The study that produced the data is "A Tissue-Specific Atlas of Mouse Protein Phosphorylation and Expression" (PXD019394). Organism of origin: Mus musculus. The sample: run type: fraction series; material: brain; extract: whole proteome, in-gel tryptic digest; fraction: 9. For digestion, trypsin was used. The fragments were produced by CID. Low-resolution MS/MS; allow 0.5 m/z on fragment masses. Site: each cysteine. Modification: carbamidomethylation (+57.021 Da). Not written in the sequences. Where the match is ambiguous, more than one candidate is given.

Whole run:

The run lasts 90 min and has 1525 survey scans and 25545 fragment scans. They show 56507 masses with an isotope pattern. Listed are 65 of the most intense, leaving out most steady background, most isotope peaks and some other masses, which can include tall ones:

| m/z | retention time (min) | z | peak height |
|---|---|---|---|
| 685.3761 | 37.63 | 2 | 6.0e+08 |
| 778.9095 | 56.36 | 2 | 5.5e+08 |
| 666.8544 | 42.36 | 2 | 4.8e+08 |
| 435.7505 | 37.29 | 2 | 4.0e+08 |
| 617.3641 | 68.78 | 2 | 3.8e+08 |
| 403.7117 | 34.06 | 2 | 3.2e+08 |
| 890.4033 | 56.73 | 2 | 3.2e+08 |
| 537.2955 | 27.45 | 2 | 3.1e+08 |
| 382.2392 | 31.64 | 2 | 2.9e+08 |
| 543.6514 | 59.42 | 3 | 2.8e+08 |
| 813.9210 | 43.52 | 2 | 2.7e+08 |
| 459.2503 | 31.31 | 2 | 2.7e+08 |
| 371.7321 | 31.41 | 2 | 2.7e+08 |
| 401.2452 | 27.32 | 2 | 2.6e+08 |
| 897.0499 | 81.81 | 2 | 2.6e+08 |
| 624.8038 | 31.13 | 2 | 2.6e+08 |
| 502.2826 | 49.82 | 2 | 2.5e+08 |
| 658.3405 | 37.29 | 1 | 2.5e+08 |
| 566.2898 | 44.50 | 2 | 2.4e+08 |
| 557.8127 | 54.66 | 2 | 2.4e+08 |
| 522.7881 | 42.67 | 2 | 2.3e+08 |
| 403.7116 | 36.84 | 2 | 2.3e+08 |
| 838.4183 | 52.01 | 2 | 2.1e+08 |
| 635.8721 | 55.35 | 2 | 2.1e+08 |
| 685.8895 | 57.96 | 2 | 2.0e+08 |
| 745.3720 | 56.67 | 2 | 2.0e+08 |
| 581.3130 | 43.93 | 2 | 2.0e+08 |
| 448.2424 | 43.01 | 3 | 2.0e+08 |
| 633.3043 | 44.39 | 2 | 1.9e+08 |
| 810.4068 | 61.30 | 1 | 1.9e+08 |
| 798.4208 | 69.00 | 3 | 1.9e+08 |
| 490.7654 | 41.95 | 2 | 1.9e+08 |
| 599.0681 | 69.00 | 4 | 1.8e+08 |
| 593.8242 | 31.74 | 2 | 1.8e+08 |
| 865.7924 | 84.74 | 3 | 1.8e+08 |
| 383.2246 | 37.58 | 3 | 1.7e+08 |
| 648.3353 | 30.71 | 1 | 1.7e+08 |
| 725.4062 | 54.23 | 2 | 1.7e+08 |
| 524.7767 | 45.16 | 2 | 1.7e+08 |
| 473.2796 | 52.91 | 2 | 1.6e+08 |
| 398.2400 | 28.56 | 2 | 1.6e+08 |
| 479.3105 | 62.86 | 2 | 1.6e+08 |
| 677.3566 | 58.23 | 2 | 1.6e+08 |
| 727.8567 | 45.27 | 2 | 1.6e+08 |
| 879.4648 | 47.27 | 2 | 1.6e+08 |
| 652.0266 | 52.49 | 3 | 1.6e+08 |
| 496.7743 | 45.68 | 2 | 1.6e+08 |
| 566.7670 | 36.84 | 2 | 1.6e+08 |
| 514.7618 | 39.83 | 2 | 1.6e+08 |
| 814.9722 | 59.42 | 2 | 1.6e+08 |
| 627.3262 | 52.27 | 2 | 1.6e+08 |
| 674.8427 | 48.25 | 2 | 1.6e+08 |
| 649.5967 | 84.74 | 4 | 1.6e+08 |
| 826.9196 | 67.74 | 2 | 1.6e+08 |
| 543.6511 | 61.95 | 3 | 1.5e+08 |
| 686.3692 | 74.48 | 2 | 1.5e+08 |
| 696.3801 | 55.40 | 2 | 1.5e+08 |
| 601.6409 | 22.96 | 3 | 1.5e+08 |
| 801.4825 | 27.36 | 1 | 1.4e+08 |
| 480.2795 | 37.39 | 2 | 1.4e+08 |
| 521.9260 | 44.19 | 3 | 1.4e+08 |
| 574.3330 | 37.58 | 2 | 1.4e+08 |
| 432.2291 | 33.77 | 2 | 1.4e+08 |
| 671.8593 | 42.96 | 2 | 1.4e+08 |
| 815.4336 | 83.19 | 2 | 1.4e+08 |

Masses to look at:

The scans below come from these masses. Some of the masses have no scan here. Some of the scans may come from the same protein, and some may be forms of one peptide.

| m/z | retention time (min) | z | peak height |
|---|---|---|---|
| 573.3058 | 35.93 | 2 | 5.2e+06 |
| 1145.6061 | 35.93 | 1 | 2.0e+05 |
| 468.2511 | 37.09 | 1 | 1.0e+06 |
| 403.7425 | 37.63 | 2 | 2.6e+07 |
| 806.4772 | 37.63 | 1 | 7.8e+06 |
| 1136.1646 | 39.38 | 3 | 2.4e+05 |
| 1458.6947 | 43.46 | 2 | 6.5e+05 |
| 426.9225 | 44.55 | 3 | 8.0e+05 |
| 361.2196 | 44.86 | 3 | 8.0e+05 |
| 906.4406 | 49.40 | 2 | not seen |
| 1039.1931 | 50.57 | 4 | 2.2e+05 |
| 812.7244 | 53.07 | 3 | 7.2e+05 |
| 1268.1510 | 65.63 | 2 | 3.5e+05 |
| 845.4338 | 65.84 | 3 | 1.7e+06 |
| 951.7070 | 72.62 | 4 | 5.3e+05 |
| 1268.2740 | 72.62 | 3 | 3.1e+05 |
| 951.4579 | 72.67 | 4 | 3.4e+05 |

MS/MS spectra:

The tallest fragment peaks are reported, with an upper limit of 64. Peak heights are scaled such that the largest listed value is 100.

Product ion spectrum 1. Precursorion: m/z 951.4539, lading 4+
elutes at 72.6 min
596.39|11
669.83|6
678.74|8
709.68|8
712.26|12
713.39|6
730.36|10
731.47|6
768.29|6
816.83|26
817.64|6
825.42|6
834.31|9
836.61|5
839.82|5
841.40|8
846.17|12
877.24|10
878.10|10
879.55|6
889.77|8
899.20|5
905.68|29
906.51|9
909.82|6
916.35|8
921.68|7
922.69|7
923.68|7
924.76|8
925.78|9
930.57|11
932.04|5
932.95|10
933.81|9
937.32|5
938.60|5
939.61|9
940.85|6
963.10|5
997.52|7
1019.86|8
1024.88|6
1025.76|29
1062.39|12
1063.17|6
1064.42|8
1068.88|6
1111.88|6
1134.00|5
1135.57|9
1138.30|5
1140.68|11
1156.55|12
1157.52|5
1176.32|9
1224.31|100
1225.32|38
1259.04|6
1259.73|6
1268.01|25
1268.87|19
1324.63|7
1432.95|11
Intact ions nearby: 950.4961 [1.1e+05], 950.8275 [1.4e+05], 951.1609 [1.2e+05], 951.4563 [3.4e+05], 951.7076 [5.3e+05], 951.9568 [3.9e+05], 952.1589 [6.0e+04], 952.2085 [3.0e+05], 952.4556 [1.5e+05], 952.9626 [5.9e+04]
Call: QEESQQPLTDLSPAGVTVLGAFGDSPTPTPDHEEPR
Probability correct: 90%
Matched peaks: 712.26 b6-H2O, 713.39 b6-H2O iso1, 730.36 b6, 731.47 b6 iso1, 877.24 y16^2+ or y26-H2O^3+, 879.55 y7, 905.68 y17^2+, 997.52 b19^2+, 1135.57 b22^2+, 1156.55 b10, 1157.52 b10 iso1, 1224.31 y24^2+, 1268.01 y25^2+

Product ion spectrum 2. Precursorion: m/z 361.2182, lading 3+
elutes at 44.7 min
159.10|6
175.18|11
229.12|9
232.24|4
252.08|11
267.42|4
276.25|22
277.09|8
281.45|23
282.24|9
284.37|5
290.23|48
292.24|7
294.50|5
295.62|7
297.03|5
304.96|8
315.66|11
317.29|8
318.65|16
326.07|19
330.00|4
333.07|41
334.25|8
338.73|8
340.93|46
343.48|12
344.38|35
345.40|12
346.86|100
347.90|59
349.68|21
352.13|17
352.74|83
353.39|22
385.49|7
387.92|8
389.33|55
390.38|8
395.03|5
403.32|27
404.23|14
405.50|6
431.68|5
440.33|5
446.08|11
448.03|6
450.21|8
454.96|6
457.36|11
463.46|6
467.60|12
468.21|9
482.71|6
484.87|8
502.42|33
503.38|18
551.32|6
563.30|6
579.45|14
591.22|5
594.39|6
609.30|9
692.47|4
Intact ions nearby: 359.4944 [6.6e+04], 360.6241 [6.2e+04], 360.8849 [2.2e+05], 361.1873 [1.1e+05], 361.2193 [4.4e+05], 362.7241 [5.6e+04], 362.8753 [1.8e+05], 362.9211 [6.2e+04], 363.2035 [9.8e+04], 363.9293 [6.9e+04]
Call: FKLLQASFK
Probability correct: 70%
Matched peaks: 252.08 b4^2+, 276.25 b2, 315.66 b5^2+, 389.33 b3, 390.38 b3 iso1, 468.21 y8^2+ or b8^2+, 502.42 b4

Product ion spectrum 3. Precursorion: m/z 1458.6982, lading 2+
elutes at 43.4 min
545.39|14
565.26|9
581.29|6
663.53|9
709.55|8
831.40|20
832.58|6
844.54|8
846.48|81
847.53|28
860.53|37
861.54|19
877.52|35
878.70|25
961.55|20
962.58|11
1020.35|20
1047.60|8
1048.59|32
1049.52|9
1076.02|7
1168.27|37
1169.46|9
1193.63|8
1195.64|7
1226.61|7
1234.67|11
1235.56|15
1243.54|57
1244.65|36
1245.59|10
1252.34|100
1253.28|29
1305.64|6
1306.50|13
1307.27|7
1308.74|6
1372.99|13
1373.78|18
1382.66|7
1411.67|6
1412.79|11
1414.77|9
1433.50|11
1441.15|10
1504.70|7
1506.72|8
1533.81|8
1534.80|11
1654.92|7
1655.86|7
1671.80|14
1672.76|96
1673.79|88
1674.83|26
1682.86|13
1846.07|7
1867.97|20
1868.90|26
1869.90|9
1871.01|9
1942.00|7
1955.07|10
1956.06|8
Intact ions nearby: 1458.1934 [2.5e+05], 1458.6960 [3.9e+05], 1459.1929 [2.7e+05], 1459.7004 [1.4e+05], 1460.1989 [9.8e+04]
Call: GNLQPAPAQPPGDPAAQASVSN(+0.98)GEDAGGGVGK isolated at M+1
Probability correct: 40%
Matched peaks: 545.39 y7, 581.29 b6, 846.48 y10, 847.53 y10 iso1, 860.53 b9-NH3, 861.54 b9-NH3 iso1, 877.52 b9, 878.70 b9 iso1, 961.55 y11, 962.58 y11 iso1, 1020.35 y23^2+, 1048.59 y12, 1049.52 y12 iso1, 1168.27 y26^2+, 1226.61 b13-NH3, 1234.67 y14, 1243.54 b13, 1244.65 b13 iso1, 1252.34 y28^2+, 1305.64 y15, 1372.99 y30^2+, 1411.67 b15, 1504.70 y17, 1654.92 y19-H2O, 1672.76 y19, 1673.79 y19 iso1, 1867.97 b20, 1868.90 b20 iso1, 1942.00 y22, 1955.07 b21, 1956.06 b21 iso1

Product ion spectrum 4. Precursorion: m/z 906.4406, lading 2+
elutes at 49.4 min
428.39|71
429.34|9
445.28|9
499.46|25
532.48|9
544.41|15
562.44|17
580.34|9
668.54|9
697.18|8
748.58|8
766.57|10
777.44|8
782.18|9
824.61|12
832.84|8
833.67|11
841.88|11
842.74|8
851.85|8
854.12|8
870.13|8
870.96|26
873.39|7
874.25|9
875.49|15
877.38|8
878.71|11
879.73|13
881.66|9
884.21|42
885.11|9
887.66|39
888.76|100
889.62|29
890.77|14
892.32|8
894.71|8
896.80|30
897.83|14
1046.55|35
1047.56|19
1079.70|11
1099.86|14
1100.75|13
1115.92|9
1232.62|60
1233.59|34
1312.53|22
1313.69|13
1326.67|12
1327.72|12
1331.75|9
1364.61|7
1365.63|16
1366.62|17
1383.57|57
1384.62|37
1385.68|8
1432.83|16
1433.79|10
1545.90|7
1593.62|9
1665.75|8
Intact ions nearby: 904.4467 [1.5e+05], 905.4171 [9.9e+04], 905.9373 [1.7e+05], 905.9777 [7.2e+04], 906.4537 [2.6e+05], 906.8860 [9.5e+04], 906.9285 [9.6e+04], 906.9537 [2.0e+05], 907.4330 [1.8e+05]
Call: EHLTVWGNANSEIVDK
Probability correct: 90%
Matched peaks: 562.44 b5-H2O, 580.34 b5, 748.58 b6-H2O, 766.57 b6, 832.84 y15-H2O^2+, 841.88 y15^2+, 875.49 y8, 1046.55 y10, 1047.56 y10 iso1, 1232.62 y11, 1233.59 y11 iso1, 1331.75 y12, 1432.83 y13, 1545.90 y14, 1665.75 b15

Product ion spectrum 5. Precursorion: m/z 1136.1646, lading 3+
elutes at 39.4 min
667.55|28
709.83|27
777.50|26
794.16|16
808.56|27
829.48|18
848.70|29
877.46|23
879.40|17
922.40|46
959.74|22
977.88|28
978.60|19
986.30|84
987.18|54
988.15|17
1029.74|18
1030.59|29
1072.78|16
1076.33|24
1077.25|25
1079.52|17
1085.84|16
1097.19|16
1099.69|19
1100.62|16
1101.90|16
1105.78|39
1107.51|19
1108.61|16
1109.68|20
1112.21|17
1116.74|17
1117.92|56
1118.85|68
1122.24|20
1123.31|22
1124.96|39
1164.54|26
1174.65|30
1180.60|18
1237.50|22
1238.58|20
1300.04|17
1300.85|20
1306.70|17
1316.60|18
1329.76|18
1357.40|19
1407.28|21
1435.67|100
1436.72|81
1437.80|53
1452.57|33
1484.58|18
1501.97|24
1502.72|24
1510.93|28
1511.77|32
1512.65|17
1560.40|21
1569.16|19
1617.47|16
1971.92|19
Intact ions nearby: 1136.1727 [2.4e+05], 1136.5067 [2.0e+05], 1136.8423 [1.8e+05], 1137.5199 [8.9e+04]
Call: KAADAHVDAHYYEQN(+0.98)EQPTGTCAACITGGNR
Probability correct: 45%
Not ruled out: KAADAHVDAHYYEQ(+0.98)NEQPTGTCAACITGGNR, 40%; KAADAHVDAHYYEQNEQ(+0.98)PTGTCAACITGGNR, 5%
Localization is not certain.
Matched peaks for the first candidate: 777.50 y7, 808.56 b8, 848.70 y8, 879.40 b9, 922.40 b16^2+, 959.74 y18-H2O^2+, 986.30 b17^2+, 1079.52 y10, 1085.84 b19^2+, 1164.54 b21^2+, 1180.60 y11, 1237.50 y12, 1238.58 y12 iso1, 1300.04 y23^2+, 1306.70 b24-H2O^2+, 1407.28 y25^2+, 1435.67 y14, 1436.72 y14 iso1, 1452.57 b26^2+, 1569.16 y28^2+, 1971.92 b17

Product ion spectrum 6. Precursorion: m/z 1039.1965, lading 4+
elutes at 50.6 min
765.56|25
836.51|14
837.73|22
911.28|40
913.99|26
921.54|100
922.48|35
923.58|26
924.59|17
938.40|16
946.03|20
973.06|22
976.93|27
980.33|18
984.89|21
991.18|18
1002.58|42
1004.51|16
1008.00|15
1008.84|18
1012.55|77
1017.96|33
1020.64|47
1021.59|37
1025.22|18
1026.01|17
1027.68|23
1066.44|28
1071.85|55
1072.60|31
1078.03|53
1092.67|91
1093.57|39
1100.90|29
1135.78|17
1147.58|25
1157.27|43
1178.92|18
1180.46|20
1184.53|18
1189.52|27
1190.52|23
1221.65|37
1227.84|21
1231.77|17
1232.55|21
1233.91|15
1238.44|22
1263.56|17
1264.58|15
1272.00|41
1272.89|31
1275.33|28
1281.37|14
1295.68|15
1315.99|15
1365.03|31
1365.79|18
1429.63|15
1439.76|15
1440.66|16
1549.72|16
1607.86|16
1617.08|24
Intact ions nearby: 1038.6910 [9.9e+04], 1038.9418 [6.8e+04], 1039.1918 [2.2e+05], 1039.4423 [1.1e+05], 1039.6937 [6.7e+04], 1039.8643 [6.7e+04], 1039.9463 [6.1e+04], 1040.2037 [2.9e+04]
Call: LM(+15.99)EVLYASDEQEGQTEEPEAEEQAHDQQPQQQEEY isolated at M+2
Probability correct: 80%
Matched peaks: 765.56 b6, 836.51 b7, 921.54 y7, 922.48 y7 iso1, 984.89 b17^2+, 1092.67 y18^2+, 1157.27 y19^2+, 1221.65 y20^2+, 1272.00 y21^2+, 1295.68 b11, 1365.03 y23^2+, 1429.63 y11

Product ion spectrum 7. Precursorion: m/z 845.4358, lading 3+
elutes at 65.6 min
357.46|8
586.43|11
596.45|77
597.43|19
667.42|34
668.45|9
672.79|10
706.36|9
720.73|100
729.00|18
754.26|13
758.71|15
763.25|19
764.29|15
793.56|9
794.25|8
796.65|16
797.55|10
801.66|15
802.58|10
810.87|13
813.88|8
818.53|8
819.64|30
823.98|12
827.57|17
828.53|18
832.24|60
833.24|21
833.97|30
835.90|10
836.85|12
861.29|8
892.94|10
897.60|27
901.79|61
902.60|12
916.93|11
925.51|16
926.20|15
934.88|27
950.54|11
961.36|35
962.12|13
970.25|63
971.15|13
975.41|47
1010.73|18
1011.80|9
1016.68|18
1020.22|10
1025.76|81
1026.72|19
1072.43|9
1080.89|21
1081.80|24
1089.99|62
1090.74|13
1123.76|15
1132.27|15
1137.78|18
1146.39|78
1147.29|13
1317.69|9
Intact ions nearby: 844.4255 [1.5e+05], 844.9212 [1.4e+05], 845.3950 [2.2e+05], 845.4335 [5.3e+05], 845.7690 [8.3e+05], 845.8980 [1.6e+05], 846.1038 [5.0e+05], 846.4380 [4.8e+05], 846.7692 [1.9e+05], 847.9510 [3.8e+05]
Call: DQLQTFSEEHPVLLTEAPLNPR
Probability correct: 99%
Matched peaks: 357.46 b3, 586.43 b5, 596.45 y5, 597.43 y5 iso1, 667.42 y6, 668.45 y6 iso1, 706.36 b12^2+, 729.00 y13^2+, 763.25 b13^2+, 793.56 y14^2+, 796.65 y7, 797.55 y7 iso1, 819.64 b14^2+, 897.60 y8, 901.79 y16^2+, 934.88 b16^2+, 961.36 b17-H2O^2+, 970.25 b17^2+, 975.41 y17^2+, 1010.73 y9, 1011.80 y9 iso1, 1025.76 y18^2+, 1089.99 y19^2+, 1123.76 y10, 1132.27 b20^2+, 1146.39 y20^2+

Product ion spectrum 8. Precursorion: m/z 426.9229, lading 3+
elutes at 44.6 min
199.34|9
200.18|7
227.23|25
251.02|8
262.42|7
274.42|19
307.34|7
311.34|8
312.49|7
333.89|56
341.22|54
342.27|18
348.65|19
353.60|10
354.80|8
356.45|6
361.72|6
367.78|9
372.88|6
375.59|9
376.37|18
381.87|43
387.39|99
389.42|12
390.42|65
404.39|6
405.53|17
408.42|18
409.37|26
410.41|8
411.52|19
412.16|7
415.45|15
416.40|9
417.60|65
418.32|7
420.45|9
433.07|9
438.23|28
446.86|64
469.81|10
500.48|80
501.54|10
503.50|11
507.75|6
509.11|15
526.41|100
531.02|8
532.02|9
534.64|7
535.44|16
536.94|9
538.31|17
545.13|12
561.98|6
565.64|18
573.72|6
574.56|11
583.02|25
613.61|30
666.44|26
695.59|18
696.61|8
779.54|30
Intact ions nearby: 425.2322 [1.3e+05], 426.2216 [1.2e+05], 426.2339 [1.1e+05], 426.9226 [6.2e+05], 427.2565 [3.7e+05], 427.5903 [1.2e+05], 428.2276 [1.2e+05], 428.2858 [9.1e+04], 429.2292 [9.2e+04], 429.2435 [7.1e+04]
Call: (+42.01)-MAAPIGVPLLVR
Probability correct: 70%
Matched peaks: 227.23 b2-H2O, 251.02 y4^2+, 274.42 y2, 387.39 y3, 390.42 b8^2+, 446.86 b9^2+, 500.48 y4, 501.54 y4 iso1, 503.50 b10^2+, 526.41 b5, 779.54 b8

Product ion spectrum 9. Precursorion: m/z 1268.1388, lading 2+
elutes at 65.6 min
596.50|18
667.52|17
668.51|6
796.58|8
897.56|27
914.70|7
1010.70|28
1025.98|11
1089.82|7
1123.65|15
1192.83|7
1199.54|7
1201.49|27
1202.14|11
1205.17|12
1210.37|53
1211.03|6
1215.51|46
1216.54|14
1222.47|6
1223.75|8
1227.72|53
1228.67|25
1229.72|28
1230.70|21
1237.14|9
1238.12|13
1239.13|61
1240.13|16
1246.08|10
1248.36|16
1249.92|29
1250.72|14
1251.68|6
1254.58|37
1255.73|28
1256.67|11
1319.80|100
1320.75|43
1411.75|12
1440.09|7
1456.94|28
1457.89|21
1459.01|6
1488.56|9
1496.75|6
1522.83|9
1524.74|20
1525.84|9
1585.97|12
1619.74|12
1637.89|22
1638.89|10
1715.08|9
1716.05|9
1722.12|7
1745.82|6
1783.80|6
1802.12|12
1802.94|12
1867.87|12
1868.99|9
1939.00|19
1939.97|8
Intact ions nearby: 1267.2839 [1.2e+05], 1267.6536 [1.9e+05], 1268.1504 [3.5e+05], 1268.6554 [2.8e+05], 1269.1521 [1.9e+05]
Call: DQLQTFSEEHPVLLTEAPLNPR isolated at M+1
Probability correct: 80%
Matched peaks: 596.50 y5, 667.52 y6, 668.51 y6 iso1, 796.58 y7, 897.56 y8, 1010.70 y9, 1025.98 y18^2+, 1089.82 y19^2+, 1123.65 y10, 1210.37 y21^2+, 1215.51 b10, 1216.54 b10 iso1, 1319.80 y12, 1320.75 y12 iso1, 1411.75 b12, 1456.94 y13, 1457.89 y13 iso1, 1496.75 a13, 1524.74 b13, 1525.84 b13 iso1, 1585.97 y14, 1619.74 b14-H2O, 1637.89 b14, 1638.89 b14 iso1, 1715.08 y15, 1716.05 y15 iso1, 1722.12 b15-NH3, 1783.80 y16-H2O, 1802.12 y16, 1802.94 y16 iso1, 1867.87 b16, 1868.99 b16 iso1, 1939.00 b17, 1939.97 b17 iso1

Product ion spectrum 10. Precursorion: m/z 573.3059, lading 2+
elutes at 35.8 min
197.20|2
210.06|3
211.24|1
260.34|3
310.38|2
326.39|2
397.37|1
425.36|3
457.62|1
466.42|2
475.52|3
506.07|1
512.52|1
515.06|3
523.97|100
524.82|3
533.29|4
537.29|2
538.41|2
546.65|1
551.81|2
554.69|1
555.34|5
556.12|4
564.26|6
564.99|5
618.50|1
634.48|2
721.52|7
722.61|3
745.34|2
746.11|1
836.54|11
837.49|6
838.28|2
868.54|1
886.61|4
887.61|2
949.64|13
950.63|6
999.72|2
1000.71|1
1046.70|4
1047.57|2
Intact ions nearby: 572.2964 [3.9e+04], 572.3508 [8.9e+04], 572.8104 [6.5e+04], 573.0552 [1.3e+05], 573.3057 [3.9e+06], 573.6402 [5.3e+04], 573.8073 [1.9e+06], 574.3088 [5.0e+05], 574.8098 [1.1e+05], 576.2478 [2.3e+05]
Call: VPLDSTGSELK
Probability correct: 99%
Matched peaks: 197.20 b2, 260.34 y2, 425.36 b4, 475.52 y9^2+, 515.06 y10-H2O^2+, 523.97 y10^2+, 533.29 y5, 721.52 y7, 722.61 y7 iso1, 836.54 y8, 837.49 y8 iso1, 886.61 b9, 887.61 b9 iso1, 949.64 y9, 950.63 y9 iso1, 1046.70 y10, 1047.57 y10 iso1

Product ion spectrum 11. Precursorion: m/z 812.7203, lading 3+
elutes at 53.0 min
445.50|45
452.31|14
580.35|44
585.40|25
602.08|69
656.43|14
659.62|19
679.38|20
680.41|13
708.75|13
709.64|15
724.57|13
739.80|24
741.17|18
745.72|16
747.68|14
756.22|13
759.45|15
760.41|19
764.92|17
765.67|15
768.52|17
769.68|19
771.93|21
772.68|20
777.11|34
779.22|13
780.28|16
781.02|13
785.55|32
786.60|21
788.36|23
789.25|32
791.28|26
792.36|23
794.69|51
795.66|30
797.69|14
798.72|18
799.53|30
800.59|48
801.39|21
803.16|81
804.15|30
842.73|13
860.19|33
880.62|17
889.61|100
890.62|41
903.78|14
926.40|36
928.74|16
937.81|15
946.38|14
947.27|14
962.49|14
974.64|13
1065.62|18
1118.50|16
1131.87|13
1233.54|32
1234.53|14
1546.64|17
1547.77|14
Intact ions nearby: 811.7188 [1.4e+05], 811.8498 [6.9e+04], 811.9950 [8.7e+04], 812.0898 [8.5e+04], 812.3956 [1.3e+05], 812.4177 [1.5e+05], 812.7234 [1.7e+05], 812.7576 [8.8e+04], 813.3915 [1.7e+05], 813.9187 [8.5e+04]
Call: LQETLSSTEEDPSEPLVQNYR isolated at M+1
Probability correct: 70%
Matched peaks: 445.50 y7^2+, 452.31 y3, 580.35 y4, 585.40 b5, 602.08 y10^2+, 659.62 y11^2+, 679.38 y5, 709.64 b13^2+, 759.45 b7, 764.92 b14-H2O^2+, 788.36 y13^2+, 889.61 y7, 890.62 y7 iso1, 926.40 y16^2+, 928.74 b17^2+, 1118.50 b10, 1233.54 b11, 1234.53 b11 iso1, 1546.64 b14, 1547.77 b14 iso1

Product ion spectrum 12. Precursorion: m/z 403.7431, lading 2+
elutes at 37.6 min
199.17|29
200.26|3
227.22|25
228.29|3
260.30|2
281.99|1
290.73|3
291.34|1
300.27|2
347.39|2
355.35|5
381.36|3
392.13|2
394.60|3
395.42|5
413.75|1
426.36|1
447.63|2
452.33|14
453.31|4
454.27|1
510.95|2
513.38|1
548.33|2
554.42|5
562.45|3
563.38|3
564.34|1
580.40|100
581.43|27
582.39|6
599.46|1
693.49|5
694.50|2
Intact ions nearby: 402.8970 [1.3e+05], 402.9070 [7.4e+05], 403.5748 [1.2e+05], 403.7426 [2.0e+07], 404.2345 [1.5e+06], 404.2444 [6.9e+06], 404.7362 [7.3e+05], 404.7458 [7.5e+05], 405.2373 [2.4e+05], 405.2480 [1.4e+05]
Call: LLQASFK
Probability correct: 99%
Matched peaks: 199.17 a2, 227.22 b2, 290.73 y5^2+, 355.35 b3, 381.36 y3, 426.36 b4, 452.33 y4, 453.31 y4 iso1, 513.38 b5, 562.45 y5-H2O, 563.38 y5-NH3, 580.40 y5, 581.43 y5 iso1, 693.49 y6, 694.50 y6 iso1

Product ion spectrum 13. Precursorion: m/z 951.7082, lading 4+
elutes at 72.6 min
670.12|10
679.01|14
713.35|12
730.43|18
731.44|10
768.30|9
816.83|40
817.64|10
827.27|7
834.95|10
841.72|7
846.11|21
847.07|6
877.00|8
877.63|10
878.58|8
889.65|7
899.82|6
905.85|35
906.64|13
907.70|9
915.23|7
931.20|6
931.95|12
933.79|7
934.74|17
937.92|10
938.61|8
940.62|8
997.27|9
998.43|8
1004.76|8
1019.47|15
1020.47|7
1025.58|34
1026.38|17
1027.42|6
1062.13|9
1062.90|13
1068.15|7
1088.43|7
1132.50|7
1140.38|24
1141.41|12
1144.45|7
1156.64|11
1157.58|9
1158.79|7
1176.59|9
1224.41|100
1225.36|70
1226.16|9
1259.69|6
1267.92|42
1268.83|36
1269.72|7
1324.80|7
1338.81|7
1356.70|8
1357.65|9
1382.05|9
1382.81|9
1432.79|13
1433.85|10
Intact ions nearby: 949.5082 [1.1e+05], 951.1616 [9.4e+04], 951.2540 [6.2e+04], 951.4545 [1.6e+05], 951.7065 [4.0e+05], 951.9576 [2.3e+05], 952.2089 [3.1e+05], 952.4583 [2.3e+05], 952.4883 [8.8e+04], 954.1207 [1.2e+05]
Call: unassigned

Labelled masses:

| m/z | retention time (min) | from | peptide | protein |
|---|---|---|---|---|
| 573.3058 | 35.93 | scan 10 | VPLDSTGSELK | Ubfd1 |
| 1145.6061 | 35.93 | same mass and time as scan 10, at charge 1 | VPLDSTGSELK | Ubfd1 |
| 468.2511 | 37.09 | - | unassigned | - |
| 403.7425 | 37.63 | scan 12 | LLQASFK | Mapre2 |
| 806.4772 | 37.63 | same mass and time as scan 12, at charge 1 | LLQASFK | Mapre2 |
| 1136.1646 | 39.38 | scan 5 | KAADAHVDAHYYEQN(+0.98)EQPTGTCAACITGGNR (site uncertain) | Adk |
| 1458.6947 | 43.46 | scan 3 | GNLQPAPAQPPGDPAAQASVSN(+0.98)GEDAGGGVGK isolated at M+1 (only a guess) | Ubfd1, if the peptide is right |
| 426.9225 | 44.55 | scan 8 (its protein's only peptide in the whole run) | (+42.01)-MAAPIGVPLLVR (uncertain) | Metap1d, if the peptide is right (rests on one peptide) |
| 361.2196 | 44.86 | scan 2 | FKLLQASFK (uncertain) | Mapre2, if the peptide is right |
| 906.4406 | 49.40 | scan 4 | EHLTVWGNANSEIVDK | Gdpd1 |
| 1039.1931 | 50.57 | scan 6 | LM(+15.99)EVLYASDEQEGQTEEPEAEEQAHDQQPQQQEEY isolated at M+2 (uncertain) | Mapre2, if the peptide is right |
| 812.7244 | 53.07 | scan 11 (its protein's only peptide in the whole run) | LQETLSSTEEDPSEPLVQNYR isolated at M+1 (uncertain) | Ca14, if the peptide is right (rests on one peptide) |
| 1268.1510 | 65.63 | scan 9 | DQLQTFSEEHPVLLTEAPLNPR isolated at M+1 (uncertain) | Actr1a, if the peptide is right |
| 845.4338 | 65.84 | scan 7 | DQLQTFSEEHPVLLTEAPLNPR | Actr1a |
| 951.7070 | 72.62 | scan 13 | unassigned | - |
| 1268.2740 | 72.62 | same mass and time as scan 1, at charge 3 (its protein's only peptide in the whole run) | QEESQQPLTDLSPAGVTVLGAFGDSPTPTPDHEEPR | Pianp (rests on one peptide) |
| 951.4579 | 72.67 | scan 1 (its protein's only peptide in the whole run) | QEESQQPLTDLSPAGVTVLGAFGDSPTPTPDHEEPR | Pianp (rests on one peptide) |